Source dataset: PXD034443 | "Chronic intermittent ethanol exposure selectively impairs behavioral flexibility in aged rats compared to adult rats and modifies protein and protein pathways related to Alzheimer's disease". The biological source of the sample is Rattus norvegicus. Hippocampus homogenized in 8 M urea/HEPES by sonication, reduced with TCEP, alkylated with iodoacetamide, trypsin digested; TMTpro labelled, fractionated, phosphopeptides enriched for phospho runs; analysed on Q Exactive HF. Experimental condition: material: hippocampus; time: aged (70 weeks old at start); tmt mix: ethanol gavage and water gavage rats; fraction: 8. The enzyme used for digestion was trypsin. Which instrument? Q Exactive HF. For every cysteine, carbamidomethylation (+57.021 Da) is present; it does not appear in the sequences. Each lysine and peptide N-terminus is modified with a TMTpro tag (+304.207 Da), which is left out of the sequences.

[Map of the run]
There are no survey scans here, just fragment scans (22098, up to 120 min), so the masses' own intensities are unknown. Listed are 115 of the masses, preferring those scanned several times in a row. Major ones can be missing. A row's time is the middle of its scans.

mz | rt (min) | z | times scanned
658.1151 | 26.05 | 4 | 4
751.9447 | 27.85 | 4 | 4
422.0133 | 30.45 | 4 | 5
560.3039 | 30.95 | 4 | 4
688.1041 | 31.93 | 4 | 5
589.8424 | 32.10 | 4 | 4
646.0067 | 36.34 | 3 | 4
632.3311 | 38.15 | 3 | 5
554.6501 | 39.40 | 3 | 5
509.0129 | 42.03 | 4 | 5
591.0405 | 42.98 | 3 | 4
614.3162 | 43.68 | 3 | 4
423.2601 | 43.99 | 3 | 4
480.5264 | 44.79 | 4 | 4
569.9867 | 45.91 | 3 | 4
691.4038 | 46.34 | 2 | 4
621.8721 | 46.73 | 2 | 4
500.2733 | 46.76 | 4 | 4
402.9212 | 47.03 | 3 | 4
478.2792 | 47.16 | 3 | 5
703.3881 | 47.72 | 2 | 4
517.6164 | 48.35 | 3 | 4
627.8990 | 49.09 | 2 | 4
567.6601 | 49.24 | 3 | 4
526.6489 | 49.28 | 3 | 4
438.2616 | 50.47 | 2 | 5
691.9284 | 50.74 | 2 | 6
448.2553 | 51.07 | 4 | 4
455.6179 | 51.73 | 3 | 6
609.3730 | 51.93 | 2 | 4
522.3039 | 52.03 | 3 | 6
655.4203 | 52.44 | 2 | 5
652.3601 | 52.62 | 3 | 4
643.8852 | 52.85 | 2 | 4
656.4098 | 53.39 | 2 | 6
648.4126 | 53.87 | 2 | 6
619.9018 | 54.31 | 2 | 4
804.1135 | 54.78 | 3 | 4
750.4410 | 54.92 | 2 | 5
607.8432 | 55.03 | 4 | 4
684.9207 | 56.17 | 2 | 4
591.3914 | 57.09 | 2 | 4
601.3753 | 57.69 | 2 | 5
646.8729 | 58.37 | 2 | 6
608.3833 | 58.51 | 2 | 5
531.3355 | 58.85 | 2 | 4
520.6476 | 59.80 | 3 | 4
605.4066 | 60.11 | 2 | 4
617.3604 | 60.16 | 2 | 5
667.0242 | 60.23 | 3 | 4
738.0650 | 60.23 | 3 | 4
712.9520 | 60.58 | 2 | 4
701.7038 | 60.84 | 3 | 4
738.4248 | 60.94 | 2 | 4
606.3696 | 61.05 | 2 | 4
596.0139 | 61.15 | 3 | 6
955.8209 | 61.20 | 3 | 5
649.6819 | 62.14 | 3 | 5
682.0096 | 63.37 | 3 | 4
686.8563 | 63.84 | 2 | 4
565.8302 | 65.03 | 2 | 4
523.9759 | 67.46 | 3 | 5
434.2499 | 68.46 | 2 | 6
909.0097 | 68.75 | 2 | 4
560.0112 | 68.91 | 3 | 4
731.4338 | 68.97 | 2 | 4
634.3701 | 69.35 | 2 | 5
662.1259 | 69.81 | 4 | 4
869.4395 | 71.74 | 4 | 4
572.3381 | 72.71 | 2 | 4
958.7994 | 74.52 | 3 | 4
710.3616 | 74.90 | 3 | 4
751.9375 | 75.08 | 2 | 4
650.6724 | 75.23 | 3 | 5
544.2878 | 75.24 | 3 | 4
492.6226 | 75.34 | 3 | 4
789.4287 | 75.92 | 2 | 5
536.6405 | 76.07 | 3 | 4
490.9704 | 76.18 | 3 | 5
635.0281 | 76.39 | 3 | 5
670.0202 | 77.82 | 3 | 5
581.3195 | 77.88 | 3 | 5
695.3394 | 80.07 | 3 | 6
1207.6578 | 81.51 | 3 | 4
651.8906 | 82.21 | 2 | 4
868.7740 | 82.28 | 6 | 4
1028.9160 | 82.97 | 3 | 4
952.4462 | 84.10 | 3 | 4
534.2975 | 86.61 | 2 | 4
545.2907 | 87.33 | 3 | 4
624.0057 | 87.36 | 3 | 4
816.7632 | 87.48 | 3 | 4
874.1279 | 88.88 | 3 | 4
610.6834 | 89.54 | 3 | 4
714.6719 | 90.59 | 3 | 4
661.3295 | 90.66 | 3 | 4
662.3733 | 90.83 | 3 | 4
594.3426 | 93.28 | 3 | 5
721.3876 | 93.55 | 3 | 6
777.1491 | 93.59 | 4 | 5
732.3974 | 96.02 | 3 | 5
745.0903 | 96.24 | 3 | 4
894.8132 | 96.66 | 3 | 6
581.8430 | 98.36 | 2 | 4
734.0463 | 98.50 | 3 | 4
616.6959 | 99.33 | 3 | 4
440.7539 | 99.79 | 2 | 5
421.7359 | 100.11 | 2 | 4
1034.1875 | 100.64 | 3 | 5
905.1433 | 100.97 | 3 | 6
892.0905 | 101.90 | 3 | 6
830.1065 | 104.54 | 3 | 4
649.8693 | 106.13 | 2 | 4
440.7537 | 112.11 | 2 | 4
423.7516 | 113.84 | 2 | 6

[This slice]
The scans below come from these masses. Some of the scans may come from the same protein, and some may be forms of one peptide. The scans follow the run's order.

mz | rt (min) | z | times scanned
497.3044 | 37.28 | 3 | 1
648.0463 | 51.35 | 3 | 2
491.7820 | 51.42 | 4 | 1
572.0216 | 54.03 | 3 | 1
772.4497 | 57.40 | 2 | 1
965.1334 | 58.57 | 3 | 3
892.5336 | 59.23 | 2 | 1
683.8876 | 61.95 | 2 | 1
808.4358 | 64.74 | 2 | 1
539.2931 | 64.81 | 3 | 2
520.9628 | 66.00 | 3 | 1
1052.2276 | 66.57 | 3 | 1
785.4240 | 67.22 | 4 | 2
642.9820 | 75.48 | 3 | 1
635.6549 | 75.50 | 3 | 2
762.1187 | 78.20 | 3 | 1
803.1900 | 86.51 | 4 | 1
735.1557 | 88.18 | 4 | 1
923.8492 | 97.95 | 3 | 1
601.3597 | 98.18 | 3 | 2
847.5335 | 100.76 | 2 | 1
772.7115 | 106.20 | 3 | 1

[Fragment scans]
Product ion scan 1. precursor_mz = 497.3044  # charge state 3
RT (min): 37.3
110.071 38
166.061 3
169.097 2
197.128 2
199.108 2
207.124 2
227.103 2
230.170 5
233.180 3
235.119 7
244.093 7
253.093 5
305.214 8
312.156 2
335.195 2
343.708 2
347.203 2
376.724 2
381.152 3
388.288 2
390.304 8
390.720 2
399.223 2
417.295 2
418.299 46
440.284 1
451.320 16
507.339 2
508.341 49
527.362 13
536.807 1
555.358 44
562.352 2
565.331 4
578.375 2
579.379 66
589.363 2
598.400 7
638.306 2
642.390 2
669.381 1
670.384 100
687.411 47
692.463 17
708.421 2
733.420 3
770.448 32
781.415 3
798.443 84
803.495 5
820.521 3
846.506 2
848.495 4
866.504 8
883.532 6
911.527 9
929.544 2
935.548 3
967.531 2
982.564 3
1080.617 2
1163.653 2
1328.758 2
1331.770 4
Marked peaks:
ion	m/z
Imm-H	110.071
DQ internal	244.093
HD internal	253.093
whole tag	305.214
HDQ internal	381.152
a1	390.304
b4-H2O^2	390.720
b1	418.299
y1	451.320
y2	508.341
a2	527.362
y7^2	536.807
b2	555.358
y3-NH3	562.352
y3	579.379
a3	642.390
b3	670.384
y4	692.463
a4	770.448
b4-NH3	781.415
b4	798.443
y5-NH3	803.495
y5	820.521
a5	883.532
b5	911.527
y6	935.548
b6	982.564
Peptide call: LHDQLAGK - 0.99

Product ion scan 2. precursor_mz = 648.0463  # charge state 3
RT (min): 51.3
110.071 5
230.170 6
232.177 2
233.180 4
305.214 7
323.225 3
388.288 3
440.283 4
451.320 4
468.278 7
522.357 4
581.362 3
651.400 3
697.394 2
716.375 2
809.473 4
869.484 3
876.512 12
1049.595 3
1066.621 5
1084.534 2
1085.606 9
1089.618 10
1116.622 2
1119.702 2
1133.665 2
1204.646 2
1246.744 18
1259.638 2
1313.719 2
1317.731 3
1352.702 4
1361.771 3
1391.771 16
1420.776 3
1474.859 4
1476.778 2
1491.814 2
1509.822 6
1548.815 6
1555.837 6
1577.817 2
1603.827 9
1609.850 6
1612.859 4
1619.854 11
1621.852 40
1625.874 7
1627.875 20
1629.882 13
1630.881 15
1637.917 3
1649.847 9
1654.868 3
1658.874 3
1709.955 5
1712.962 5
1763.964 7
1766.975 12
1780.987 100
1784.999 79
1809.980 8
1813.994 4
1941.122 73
Marked peaks:
ion	m/z
whole tag	305.214
a1	440.283
y1	451.320
b1	468.278
y2	522.357
b2	581.362
y3	651.400
b4	809.473
y5	876.512
b6-NH3	1049.595
b6	1066.621
y7	1133.665
y8	1246.744
y9	1361.771
b9	1420.776
y10	1474.859
b10	1491.814
Peptide call: YIDITRPQEAK - 0.90

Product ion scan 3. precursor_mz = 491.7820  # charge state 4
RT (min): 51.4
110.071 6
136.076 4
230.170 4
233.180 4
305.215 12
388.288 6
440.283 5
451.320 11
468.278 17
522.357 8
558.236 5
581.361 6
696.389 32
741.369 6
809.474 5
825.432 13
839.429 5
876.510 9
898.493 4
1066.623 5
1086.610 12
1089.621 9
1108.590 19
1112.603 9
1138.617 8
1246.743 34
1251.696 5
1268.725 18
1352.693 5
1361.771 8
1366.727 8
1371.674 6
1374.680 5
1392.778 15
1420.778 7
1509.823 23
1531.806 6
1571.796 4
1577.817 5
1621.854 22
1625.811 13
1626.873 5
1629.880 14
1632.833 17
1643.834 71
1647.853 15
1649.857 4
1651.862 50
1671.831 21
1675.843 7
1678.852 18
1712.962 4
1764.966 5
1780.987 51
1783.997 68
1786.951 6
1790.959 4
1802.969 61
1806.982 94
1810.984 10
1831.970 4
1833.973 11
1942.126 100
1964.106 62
Marked peaks:
ion	m/z
Imm-Y	136.076
whole tag	305.215
a1	440.283
y1	451.320
b1	468.278
y2	522.357
b2	581.361
b3	696.389
b4	809.474
y5	898.493
b6	1066.623
y7-NH3	1138.617
y8-NH3	1251.696
y8	1268.725
y9-NH3	1366.727
p	1964.106
Peptide call: YIDITRPQEAK and a sodium ion in place of a proton (+21.982 Da), position not fixed by the fragments - 0.40

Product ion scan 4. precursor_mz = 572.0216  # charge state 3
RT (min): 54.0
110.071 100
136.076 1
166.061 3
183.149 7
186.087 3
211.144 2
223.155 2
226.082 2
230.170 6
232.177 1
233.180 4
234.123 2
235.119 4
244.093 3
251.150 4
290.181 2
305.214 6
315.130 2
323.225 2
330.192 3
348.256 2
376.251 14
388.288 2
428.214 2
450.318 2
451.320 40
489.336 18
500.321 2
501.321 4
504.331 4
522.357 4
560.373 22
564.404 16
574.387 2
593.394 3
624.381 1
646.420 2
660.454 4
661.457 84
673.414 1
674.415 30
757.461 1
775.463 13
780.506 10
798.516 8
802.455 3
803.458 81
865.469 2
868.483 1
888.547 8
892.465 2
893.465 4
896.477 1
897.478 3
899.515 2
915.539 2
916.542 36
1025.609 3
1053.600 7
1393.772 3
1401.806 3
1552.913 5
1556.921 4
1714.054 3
Marked peaks:
ion	m/z
Imm-H	110.071
PI-CO internal	183.149
AN internal	186.087
PI internal	211.144
LH-CO internal	223.155
NE-H2O internal	226.082
HP internal	235.119
NE internal	244.093
LH internal	251.150
whole tag	305.214
ANE internal	315.130
a1	348.256
b1	376.251
LANE internal	428.214
y1	451.320
b2	489.336
b3	560.373
y2	564.404
a4	646.420
y3	661.457
b4	674.415
a5	775.463
y4-H2O	780.506
y4	798.516
b5	803.458
a6	888.547
b6-NH3	899.515
b6	916.542
a7	1025.609
b7	1053.600
p	1714.054
Peptide call: ALANELHPIK - 0.99

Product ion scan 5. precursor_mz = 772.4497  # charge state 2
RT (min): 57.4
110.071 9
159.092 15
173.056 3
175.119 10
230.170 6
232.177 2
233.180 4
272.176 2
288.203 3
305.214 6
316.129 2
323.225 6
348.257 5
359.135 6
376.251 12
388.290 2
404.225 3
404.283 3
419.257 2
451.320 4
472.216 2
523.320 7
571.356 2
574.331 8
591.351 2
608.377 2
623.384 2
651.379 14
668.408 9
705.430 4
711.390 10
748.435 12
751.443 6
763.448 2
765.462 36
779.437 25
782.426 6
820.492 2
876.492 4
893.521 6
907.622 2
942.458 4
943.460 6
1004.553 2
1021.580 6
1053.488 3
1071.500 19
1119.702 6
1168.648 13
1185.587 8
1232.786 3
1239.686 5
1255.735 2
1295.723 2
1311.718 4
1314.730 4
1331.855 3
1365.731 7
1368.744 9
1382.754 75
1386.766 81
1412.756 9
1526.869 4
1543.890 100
Marked peaks:
ion	m/z
y1	175.119
y2	288.203
whole tag	305.214
a1	348.257
b1	376.251
b2	523.320
y5	571.356
PPPSVL internal	591.351
a3	623.384
b3	651.379
y6	668.408
y7-NH3	748.435
a4	751.443
p-H2O^2	763.448
y7	765.462
b4	779.437
b5	876.492
y8	893.521
y9-NH3	1004.553
y9	1021.580
y10	1168.648
p	1543.890
Peptide call: AFQQPPPSVLR - 0.99

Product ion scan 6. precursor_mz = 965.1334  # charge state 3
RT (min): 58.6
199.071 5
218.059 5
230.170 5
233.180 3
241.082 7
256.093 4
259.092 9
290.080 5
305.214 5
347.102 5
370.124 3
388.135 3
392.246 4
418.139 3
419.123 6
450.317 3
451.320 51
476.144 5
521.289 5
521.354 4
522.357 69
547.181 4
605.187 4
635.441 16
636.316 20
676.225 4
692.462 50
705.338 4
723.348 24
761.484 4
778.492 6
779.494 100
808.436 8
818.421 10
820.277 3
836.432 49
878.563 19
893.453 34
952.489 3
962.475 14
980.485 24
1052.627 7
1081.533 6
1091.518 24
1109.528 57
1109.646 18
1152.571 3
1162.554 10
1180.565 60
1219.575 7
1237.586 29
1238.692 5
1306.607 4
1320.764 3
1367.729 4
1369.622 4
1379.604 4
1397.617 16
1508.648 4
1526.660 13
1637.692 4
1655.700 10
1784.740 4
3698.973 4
Marked peaks:
ion	m/z
GC internal	218.059
EE-H2O internal	241.082
EE internal	259.092
CE internal	290.080
whole tag	305.214
GCE internal	347.102
EEE-H2O internal	370.124
EEE internal	388.135
b1	392.246
EAGC internal	418.139
CEE internal	419.123
y1	451.320
GCEE internal	476.144
b2	521.289
y2	522.357
y3	635.441
b3	636.316
y4	692.462
b4-H2O	705.338
b4	723.348
y5-H2O	761.484
y5	779.494
a5	808.436
b5-H2O	818.421
b5	836.432
y6	878.563
b6	893.453
a7	952.489
b7-H2O	962.475
b7	980.485
y8	1052.627
a8	1081.533
b8-H2O	1091.518
b8	1109.528
y9	1109.646
a9	1152.571
b9-H2O	1162.554
b9	1180.565
b10-H2O	1219.575
b10	1237.586
y10	1238.692
y11	1367.729
a11	1369.622
b11-H2O	1379.604
b11	1397.617
b12-H2O	1508.648
b12	1526.660
b13-H2O	1637.692
b13	1655.700
b14	1784.740
Peptide call: SEDSLGSEAGCEEEGSSVSGLAK - 0.99

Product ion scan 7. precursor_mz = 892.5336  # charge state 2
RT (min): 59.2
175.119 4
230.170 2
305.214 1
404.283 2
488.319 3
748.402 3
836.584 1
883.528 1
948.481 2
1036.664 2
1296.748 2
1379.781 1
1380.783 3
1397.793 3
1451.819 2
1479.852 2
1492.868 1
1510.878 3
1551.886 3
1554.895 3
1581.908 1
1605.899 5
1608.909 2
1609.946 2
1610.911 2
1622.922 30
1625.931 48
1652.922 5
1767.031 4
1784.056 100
Marked peaks:
ion	m/z
y1	175.119
whole tag	305.214
b1	404.283
y4	488.319
y6	748.402
b2	836.584
p-H2O^2	883.528
y8	948.481
b4	1036.664
b6	1296.748
b7-H2O	1379.781
y9	1380.783
b7	1397.793
b8-H2O	1492.868
b8	1510.878
b9	1609.946
p	1784.056
Peptide call: VKAEMETLVR - 0.90

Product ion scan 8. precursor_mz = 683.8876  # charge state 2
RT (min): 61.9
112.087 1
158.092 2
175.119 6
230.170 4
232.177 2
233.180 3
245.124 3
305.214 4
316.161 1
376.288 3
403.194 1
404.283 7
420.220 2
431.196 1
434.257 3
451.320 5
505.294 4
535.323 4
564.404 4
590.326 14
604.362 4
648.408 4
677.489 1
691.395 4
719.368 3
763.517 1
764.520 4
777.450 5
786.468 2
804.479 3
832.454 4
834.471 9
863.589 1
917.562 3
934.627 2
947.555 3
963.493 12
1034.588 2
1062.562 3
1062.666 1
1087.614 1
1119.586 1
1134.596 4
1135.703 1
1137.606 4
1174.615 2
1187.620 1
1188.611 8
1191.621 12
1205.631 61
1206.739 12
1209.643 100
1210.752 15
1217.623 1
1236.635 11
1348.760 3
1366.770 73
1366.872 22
Marked peaks:
ion	m/z
Imm-R-NH3	112.087
y1-NH3	158.092
y1	175.119
y2-NH3	245.124
whole tag	305.214
y3-NH3	316.161
a1	376.288
y4-NH3	403.194
b1	404.283
y4	420.220
b2	535.323
y6	590.326
b3	648.408
y7	719.368
b4	777.450
y8	832.454
b5	834.471
b6	947.555
y9	963.493
b7	1034.588
b8-H2O	1087.614
p	1366.770
Peptide call: VMLEGISASR - 0.99

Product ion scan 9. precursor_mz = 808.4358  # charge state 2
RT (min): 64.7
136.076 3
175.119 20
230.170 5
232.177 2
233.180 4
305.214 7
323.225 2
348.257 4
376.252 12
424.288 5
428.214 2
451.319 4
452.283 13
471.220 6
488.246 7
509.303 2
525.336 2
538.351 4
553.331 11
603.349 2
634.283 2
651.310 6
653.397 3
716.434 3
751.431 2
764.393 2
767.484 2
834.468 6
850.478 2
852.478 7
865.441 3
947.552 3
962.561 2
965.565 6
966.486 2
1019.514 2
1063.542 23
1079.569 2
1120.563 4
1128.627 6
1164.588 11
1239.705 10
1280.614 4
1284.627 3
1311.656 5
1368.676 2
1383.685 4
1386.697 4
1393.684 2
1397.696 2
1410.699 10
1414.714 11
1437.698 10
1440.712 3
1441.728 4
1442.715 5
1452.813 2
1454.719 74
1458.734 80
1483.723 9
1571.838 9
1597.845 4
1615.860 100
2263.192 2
Marked peaks:
ion	m/z
Imm-Y	136.076
y1	175.119
whole tag	305.214
a1	424.288
b1	452.283
y4-NH3	471.220
y4	488.246
a2	525.336
b2	553.331
y5-NH3	634.283
y5	651.310
b4	751.431
y6	764.393
b5-H2O	834.468
b5	852.478
y7	865.441
b6-H2O	947.552
b6	965.565
y8	966.486
y9	1063.542
b7	1128.627
y10	1164.588
p	1615.860
Peptide call: FTPTTIYPTDR - 0.99

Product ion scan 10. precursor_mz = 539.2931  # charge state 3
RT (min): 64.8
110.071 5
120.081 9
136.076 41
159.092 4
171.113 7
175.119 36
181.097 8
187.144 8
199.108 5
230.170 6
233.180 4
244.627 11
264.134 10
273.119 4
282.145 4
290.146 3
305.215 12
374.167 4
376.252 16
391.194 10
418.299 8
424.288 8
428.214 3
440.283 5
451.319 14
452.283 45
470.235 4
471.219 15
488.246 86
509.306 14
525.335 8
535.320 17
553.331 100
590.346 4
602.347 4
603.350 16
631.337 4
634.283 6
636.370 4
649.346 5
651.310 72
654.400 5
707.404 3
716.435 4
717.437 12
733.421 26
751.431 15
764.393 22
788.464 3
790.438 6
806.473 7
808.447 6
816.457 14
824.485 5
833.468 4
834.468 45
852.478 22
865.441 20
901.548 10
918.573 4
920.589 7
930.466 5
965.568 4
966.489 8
Same neutral mass as scan 9, in a different charge state and at about the same time. Recurring here: that scan's b5, b6, y1, y4, y5, y6, y7 and y8.
Marked peaks:
ion	m/z
Imm-F	120.081
Imm-Y	136.076
TP-CO internal	171.113
y1	175.119
TP-H2O internal	181.097
TP internal	199.108
y4^2	244.627
y2-NH3	273.119
y2	290.146
whole tag	305.215
y3-NH3	374.167
y3	391.194
a1	424.288
b1	452.283
y4-H2O	470.235
y4-NH3	471.219
y4	488.246
a2	525.335
b2-H2O	535.320
b2	553.331
y5-NH3	634.283
y5	651.310
b4-H2O	733.421
b4	751.431
y6	764.393
a5	824.485
b5-H2O	834.468
b5	852.478
y7	865.441
b6	965.568
y8	966.489
Peptide call: FTPTTIYPTDR - 0.99

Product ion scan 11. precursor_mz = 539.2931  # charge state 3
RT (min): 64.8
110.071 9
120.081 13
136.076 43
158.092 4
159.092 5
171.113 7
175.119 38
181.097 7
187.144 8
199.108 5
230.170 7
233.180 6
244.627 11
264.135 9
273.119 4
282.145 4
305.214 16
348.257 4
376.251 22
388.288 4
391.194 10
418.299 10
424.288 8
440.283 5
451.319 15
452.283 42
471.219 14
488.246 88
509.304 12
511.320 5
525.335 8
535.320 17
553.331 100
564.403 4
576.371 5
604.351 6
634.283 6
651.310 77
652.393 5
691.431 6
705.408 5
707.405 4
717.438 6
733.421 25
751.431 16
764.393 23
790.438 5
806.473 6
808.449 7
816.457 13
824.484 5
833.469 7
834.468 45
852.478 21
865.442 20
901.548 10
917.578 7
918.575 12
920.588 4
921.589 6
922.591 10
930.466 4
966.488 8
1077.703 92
Same precursor as scan 10 and at about the same time. Recurring here: that scan's y1, y3, y4, y4^2, y5, y6, y7 and y8.
Marked peaks:
ion	m/z
Imm-F	120.081
Imm-Y	136.076
y1-NH3	158.092
TP-CO internal	171.113
y1	175.119
TP-H2O internal	181.097
TP internal	199.108
y4^2	244.627
y2-NH3	273.119
whole tag	305.214
y3	391.194
a1	424.288
b1	452.283
y4-NH3	471.219
y4	488.246
a2	525.335
b2-H2O	535.320
b2	553.331
y5-NH3	634.283
y5	651.310
b4-H2O	733.421
b4	751.431
y6	764.393
a5	824.484
b5-H2O	834.468
b5	852.478
y7	865.442
y8	966.488
Peptide call: FTPTTIYPTDR - 0.99

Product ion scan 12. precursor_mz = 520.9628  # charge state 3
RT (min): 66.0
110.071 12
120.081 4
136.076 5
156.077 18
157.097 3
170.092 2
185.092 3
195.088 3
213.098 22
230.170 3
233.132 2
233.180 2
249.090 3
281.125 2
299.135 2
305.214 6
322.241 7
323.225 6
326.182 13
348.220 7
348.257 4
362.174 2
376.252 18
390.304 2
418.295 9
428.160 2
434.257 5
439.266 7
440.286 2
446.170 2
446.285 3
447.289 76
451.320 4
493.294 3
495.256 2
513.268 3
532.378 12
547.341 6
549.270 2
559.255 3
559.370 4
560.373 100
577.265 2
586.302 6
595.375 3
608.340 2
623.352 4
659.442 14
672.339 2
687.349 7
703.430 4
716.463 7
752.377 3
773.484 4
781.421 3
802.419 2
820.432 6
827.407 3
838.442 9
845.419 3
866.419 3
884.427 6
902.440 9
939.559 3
Marked peaks:
ion	m/z
Imm-H	110.071
y1	156.077
VG internal	157.097
y2-H2O	195.088
y2	213.098
TM[+15.9949] internal	249.090
whole tag	305.214
y3	326.182
a1	348.257
TM[+15.9949]I internal	362.174
b1	376.252
y4	439.266
b2	447.289
a3	532.378
b3	560.373
y5	586.302
y6-CH4SO	623.352
b4	659.442
y6	687.349
b5	716.463
b6	773.484
y8-CH4SO	781.421
y8-H2O	827.407
y9-CH4SO	838.442
y8	845.419
y9-H2O	884.427
y9	902.440
Peptide call: AALVGGTTM[+15.9949]IIGH - 0.99

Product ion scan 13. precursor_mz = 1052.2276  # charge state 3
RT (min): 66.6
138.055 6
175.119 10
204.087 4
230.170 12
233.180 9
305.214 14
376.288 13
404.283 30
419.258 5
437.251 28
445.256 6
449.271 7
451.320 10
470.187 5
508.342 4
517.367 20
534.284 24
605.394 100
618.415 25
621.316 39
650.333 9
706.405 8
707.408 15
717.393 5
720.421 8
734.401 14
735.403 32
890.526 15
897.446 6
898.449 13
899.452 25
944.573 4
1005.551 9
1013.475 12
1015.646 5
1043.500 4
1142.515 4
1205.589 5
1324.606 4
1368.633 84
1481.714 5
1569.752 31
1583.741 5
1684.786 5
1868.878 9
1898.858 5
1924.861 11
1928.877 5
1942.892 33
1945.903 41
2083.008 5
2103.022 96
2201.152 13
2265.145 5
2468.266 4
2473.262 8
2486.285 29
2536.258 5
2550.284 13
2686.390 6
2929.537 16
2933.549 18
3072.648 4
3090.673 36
Marked peaks:
ion	m/z
whole tag	305.214
a1	376.288
b1	404.283
y6-NH3^2	437.251
y1	451.320
y2	508.342
b2	517.367
y3	605.394
b3	618.415
y4	720.421
y6	890.526
b6	944.573
y7	1005.551
b17-CH4SO	2201.152
b17	2265.145
y20-CH4SO	2473.262
b20-CH4SO	2486.285
b20	2550.284
Peptide call: VLTPTQVM[+15.9949]NRPSSISW[+31.9898]DGLDPGK - 0.35

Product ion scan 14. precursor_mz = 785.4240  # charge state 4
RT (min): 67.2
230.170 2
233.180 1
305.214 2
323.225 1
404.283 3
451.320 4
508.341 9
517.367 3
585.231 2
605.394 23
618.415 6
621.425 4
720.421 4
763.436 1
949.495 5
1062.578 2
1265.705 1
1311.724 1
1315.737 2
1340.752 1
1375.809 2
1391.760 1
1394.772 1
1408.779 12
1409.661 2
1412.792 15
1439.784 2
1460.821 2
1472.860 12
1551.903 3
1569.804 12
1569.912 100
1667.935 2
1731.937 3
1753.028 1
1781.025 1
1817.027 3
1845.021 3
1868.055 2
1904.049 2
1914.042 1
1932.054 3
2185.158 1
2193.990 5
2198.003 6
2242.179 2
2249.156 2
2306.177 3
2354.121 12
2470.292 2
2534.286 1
Marked peaks:
ion	m/z
whole tag	305.214
b1	404.283
y1	451.320
y2	508.341
b2	517.367
y3	605.394
b3	618.415
y4	720.421
b10	1460.821
b13-CH4SO	1667.935
b13	1731.937
b14-CH4SO	1781.025
a14	1817.027
b14	1845.021
b15-CH4SO	1868.055
a15	1904.049
b15-H2O	1914.042
b15	1932.054
b17-CH4SO	2185.158
b18-CH4SO	2242.179
b17	2249.156
b18	2306.177
b20-CH4SO	2470.292
b20	2534.286
Peptide call: VLTPTQVM[+15.9949]NRPSSISW[+15.9949]DGLDPGK - 0.65

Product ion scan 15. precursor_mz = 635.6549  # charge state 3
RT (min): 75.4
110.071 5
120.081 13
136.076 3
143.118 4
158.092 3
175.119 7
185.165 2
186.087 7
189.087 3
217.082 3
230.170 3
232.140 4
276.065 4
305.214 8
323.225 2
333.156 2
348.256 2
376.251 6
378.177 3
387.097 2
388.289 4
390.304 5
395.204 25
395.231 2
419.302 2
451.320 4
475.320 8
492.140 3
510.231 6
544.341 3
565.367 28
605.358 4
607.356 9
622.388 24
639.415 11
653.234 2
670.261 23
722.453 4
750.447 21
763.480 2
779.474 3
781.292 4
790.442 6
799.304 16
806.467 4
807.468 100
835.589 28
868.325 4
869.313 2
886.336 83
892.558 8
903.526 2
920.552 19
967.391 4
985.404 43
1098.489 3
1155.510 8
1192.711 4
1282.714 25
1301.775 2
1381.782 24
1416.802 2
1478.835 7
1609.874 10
Marked peaks:
ion	m/z
Imm-F	120.081
Imm-Y	136.076
y1-NH3	158.092
y1	175.119
GQ internal	186.087
SE-CO internal	189.087
SE internal	217.082
y2	232.140
CD internal	276.065
whole tag	305.214
FGQ internal	333.156
y3-NH3	378.177
a1	390.304
y3	395.204
SECD internal	492.140
y4	510.231
b2	565.367
b3	622.388
y5-NH3	653.234
y5	670.261
a4	722.453
b4	750.447
a5	779.474
y6-H2O	781.292
b5-NH3	790.442
y6	799.304
b5	807.468
y7-H2O	868.325
y7-NH3	869.313
y7	886.336
a6	892.558
b6-NH3	903.526
b6	920.552
y8-H2O	967.391
y8	985.404
y9	1098.489
y10	1155.510
Peptide call: LFGQGLVSECDYGR - 0.99

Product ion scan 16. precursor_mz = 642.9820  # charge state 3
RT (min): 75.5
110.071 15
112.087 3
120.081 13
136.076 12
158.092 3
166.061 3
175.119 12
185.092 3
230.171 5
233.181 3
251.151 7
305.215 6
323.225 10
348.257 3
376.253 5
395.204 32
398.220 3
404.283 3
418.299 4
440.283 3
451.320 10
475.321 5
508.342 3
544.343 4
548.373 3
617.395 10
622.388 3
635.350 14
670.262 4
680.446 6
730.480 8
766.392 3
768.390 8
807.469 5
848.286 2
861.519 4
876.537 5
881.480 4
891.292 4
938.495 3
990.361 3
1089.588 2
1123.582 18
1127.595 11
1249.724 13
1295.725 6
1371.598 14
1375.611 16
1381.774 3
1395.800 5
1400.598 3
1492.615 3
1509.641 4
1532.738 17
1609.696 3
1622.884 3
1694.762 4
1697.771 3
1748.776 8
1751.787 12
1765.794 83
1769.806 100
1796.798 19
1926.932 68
Marked peaks:
ion	m/z
Imm-R-NH3	112.087
Imm-F	120.081
Imm-Y	136.076
y1-NH3	158.092
y1	175.119
whole tag	305.215
y3	395.204
b1	418.299
b3	622.388
y5	670.262
b5	807.469
y7-NH3	891.292
y8-NH3	990.361
y13-NH3	1492.615
y13	1509.641
b11	1532.738
p	1926.932
Peptide call: LFGQGLVSECDYGR, carrying a sodium ion in place of a proton (+21.982 Da) at an undetermined site - 0.40

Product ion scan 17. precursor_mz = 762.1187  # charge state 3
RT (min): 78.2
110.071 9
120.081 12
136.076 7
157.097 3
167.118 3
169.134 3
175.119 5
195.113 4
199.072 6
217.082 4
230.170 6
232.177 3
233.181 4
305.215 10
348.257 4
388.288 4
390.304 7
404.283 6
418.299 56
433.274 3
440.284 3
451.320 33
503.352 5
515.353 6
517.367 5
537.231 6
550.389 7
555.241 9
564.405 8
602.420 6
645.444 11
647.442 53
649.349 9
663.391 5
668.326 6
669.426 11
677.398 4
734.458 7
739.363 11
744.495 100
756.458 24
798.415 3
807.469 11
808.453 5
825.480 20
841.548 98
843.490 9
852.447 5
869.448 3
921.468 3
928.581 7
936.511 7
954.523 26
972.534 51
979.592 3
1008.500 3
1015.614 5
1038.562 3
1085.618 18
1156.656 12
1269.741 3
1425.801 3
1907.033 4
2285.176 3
Marked peaks:
ion	m/z
PP-CO internal	167.118
PP internal	195.113
SE-H2O internal	199.072
SE internal	217.082
whole tag	305.215
a1	390.304
b1	418.299
y1	451.320
b2	515.353
y2	550.389
PPGSSE internal	555.241
y3	647.442
b4	669.426
y4	744.495
b5	756.458
b6-H2O	825.480
y5	841.548
b6	843.490
y6	928.581
b7-H2O	954.523
b7	972.534
y7	1015.614
b8	1085.618
b9	1156.656
b10	1269.741
b12-H2O	1425.801
Peptide call: LPPGSSELALSSPPPVK - 0.99

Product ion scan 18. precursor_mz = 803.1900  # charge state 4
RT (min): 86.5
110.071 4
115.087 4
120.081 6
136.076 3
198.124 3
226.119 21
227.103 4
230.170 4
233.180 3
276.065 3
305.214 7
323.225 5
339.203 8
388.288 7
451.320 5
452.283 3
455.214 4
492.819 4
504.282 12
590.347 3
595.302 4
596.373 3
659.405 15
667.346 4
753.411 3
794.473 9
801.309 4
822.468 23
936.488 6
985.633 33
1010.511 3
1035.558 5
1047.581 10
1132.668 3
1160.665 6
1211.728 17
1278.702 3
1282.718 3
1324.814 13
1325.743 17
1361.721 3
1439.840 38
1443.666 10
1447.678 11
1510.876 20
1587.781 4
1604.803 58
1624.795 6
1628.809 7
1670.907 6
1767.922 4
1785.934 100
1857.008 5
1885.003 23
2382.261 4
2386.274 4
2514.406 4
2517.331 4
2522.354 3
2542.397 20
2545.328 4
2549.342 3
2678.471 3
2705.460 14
Marked peaks:
ion	m/z
Imm-F	120.081
Imm-Y	136.076
PQ-CO internal	198.124
PQ internal	226.119
PE internal	227.103
CD internal	276.065
whole tag	305.214
PQL internal	339.203
b1	452.283
PELD internal	455.214
y4	504.282
KY internal	596.373
KPE internal	659.405
y5	667.346
PEKY internal	822.468
b3	985.633
PEKYPQ internal	1047.581
b5	1211.728
b6	1324.814
y8	1325.743
b7	1439.840
b8	1510.876
b9	1670.907
b10-H2O	1767.922
b10	1785.934
a11	1857.008
b11	1885.003
Peptide call: FTKPELDACDVPEKYPQLF - 0.99

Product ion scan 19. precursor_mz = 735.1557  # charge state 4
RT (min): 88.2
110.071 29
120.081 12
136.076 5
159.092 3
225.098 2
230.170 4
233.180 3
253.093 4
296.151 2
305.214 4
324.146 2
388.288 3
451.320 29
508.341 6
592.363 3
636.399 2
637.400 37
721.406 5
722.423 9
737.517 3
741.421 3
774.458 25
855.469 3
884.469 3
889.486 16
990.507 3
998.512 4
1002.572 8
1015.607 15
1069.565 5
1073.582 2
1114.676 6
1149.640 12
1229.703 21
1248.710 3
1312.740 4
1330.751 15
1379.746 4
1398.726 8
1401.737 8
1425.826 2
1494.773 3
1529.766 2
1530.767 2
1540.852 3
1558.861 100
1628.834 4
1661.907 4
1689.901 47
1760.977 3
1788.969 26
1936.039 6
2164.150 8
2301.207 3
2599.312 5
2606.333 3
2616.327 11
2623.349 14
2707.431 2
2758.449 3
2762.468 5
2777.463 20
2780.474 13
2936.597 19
Marked peaks:
ion	m/z
Imm-H	110.071
Imm-F	120.081
Imm-Y	136.076
Imm-W	159.092
DH-CO internal	225.098
DH internal	253.093
HW-CO internal	296.151
whole tag	305.214
HW internal	324.146
y1	451.320
y2	637.400
b7^2	722.423
b1	737.517
y3	774.458
y4	889.486
y5	1002.572
b3	1015.607
b13-H2O^2	1073.582
b4	1114.676
y6	1149.640
b5	1229.703
y7	1248.710
b6-H2O	1312.740
b6	1330.751
y8	1379.746
b7-H2O	1425.826
y9	1494.773
b8-H2O	1540.852
b8	1558.861
a9	1661.907
b9	1689.901
a10	1760.977
b10	1788.969
b11	1936.039
b13	2164.150
b14	2301.207
Peptide call: KYDVDTLDMVFLDHWK - 0.99

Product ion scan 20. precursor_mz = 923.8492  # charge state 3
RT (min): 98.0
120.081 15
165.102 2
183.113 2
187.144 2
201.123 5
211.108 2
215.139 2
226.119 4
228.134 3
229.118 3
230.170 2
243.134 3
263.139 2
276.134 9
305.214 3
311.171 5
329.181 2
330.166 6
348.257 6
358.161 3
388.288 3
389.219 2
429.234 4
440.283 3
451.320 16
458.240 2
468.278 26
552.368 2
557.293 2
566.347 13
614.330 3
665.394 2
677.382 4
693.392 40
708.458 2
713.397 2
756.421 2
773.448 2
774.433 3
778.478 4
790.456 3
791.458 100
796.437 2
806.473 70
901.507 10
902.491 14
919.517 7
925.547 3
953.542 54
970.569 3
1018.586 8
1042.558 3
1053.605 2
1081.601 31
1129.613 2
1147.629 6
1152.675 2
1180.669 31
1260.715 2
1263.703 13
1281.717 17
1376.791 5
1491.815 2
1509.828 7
Marked peaks:
ion	m/z
Imm-F	120.081
VT-H2O internal	183.113
TL-CO internal	187.144
VT internal	201.123
TL internal	215.139
PQ internal	226.119
QV internal	228.134
LD internal	229.118
IE internal	243.134
FQ internal	276.134
whole tag	305.214
QVT-H2O internal	311.171
QVT internal	329.181
TLD internal	330.166
DIE internal	358.161
QLF internal	389.219
VTLD internal	429.234
a1	440.283
y1	451.320
b1	468.278
y2	566.347
PQLFQ internal	614.330
a3	665.394
y3-NH3	677.382
b3	693.392
PQLFQV internal	713.397
y4-H2O	773.448
y4-NH3	774.433
a4	778.478
y4	791.458
b4	806.473
y5-H2O	901.507
y5-NH3	902.491
y5	919.517
a5	925.547
b5	953.542
y6	1018.586
a6	1053.605
b6	1081.601
y7-H2O	1129.613
y7	1147.629
a7	1152.675
b7	1180.669
y8	1260.715
b8-H2O	1263.703
b8	1281.717
b9-H2O	1376.791
b10-H2O	1491.815
b10	1509.828
Peptide call: YPQLFQVTLDIEVQPQDK - 0.99

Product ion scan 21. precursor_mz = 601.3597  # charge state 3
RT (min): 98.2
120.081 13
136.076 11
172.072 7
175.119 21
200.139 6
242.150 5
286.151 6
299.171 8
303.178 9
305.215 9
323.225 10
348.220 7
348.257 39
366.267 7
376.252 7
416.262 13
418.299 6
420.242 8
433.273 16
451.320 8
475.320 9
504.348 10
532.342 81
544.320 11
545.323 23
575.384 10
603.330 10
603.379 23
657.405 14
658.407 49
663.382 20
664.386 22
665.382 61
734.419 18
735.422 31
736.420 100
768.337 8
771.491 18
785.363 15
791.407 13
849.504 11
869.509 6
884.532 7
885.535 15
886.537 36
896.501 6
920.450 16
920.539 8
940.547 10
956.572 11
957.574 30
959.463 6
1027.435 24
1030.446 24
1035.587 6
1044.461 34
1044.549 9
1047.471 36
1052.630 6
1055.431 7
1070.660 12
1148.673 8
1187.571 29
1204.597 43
Marked peaks:
ion	m/z
y1	175.119
y2-NH3	286.151
LAN internal	299.171
y2	303.178
whole tag	305.215
a1	348.257
b1	376.252
y3	416.262
b2	433.273
a3	504.348
b3	532.342
y4	544.320
y5	657.405
b4	663.382
b5	734.419
y7	884.532
Peptide call: AGVMALANLLQIQR - 0.99

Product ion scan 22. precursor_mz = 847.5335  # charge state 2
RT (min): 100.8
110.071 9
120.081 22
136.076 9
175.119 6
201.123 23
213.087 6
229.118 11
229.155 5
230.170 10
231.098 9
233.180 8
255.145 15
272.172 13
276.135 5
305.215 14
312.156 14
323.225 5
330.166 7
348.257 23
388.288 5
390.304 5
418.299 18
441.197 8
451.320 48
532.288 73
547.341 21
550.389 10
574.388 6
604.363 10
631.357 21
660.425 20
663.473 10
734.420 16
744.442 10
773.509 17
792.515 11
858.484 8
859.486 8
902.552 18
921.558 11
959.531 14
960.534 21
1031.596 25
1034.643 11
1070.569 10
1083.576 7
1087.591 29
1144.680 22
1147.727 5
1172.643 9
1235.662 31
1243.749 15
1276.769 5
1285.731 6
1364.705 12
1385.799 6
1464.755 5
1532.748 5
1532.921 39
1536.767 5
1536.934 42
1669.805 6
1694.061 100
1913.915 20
Marked peaks:
ion	m/z
whole tag	305.215
a1	390.304
b1	418.299
y1	451.320
b2	547.341
y2	550.389
b3	660.425
y3	663.473
b4	773.509
y4	792.515
b5	902.552
y5	921.558
b6	1031.596
y6	1034.643
b7	1144.680
y7	1147.727
b8	1243.749
y8	1276.769
p	1694.061
Peptide call: LEILEELVK - 0.99

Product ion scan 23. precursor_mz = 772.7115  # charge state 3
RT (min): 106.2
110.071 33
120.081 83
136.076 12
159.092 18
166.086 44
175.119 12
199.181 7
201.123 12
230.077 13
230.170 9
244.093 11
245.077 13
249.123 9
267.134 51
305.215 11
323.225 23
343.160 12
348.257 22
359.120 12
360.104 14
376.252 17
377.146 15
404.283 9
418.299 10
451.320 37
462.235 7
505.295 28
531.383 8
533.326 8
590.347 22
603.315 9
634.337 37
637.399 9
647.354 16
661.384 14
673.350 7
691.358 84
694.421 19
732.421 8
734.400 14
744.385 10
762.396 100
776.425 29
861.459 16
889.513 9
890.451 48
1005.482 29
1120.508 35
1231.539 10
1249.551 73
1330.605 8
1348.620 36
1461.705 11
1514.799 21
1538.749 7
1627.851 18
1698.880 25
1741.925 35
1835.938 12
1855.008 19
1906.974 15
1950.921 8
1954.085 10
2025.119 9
Marked peaks:
ion	m/z
Imm-F	120.081
y1	166.086
VT internal	201.123
DN internal	230.077
QD internal	244.093
DE internal	245.077
y2-H2O	249.123
y2	267.134
whole tag	305.215
LDN internal	343.160
a1	348.257
QDD internal	359.120
DDE internal	360.104
b1	376.252
DNF internal	377.146
NFVT internal	462.235
b2	505.295
b3	634.337
b4-H2O	673.350
b4	691.358
a5	734.400
b5-H2O	744.385
b5	762.396
b6	890.451
b7	1005.482
b8	1120.508
b9-H2O	1231.539
b9	1249.551
b10-H2O	1330.605
b10	1348.620
b11	1461.705
b15	1950.921
Peptide call: AEEGAQDDEVLLDNFVTF - 0.99

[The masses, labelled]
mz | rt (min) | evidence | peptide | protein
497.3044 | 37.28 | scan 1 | LHDQLAGK | Pebp1
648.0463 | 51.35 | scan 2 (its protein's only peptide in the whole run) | YIDITRPQEAK | Rtn1 (rests on one peptide)
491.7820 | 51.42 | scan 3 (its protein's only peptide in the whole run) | YIDITRPQEAK and a sodium ion in place of a proton (+21.982 Da), position not fixed by the fragments (only a guess) | Rtn1, if the peptide is right (rests on one peptide)
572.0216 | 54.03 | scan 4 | ALANELHPIK | Ajm1
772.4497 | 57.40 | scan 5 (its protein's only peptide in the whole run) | AFQQPPPSVLR | Pde4a (rests on one peptide)
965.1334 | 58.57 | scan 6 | SEDSLGSEAGCEEEGSSVSGLAK | Cluh
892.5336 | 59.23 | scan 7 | VKAEMETLVR | Dpysl5
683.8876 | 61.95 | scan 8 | VMLEGISASR | Cyp46a1
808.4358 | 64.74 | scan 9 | FTPTTIYPTDR | Ajm1
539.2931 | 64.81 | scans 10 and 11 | FTPTTIYPTDR | Ajm1
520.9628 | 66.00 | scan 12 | AALVGGTTM[+15.9949]IIGH | Dpysl5
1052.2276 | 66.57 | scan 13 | VLTPTQVM[+15.9949]NRPSSISW[+31.9898]DGLDPGK (only a guess) | Pebp1, if the peptide is right
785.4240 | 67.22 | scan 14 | VLTPTQVM[+15.9949]NRPSSISW[+15.9949]DGLDPGK (uncertain) | Pebp1, if the peptide is right
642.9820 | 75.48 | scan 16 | LFGQGLVSECDYGR + a sodium ion in place of a proton (+21.982 Da) (site open) (only a guess) | Cyp46a1, if the peptide is right
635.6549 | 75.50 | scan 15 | LFGQGLVSECDYGR | Cyp46a1
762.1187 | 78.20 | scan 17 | LPPGSSELALSSPPPVK | Rgs12
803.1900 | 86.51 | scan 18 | FTKPELDACDVPEKYPQLF | Dnajc6
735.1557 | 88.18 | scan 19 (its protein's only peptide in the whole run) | KYDVDTLDMVFLDHWK | Comt (rests on one peptide)
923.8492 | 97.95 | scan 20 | YPQLFQVTLDIEVQPQDK | Dnajc6
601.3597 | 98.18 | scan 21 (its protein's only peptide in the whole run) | AGVMALANLLQIQR | Rtraf (rests on one peptide)
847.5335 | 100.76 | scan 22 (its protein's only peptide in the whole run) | LEILEELVK | Tnxb (rests on one peptide)
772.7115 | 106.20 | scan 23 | AEEGAQDDEVLLDNFVTF | Cyp46a1

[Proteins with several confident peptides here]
- Scans 4, 9, 10 and 11: 2 peptides of Apical junction component 1 homolog (Ajm1, D3ZTF0). These scans cover residues 141-150 and 932-942 of its 974 residues.
- Scans 7 and 12: 2 peptides of Dihydropyrimidinase-related protein 5 (Dpysl5, Q9JHU0). These scans cover residues 88-100 and 141-150 of its 564 residues.
- Scans 8, 15 and 23: 3 peptides of Cytochrome P450, family 46, subfamily a, polypeptide 1 (Cyp46a1, A0ABK0LFA2). These scans cover residues 120-133, 217-226 and 282-299 of its 507 residues. Scan 16 may belong here too.
- Scans 18 and 20: 2 peptides of Auxilin (Dnajc6, A0A8I6AMT9). These scans cover residues 394-425 of its 968 residues.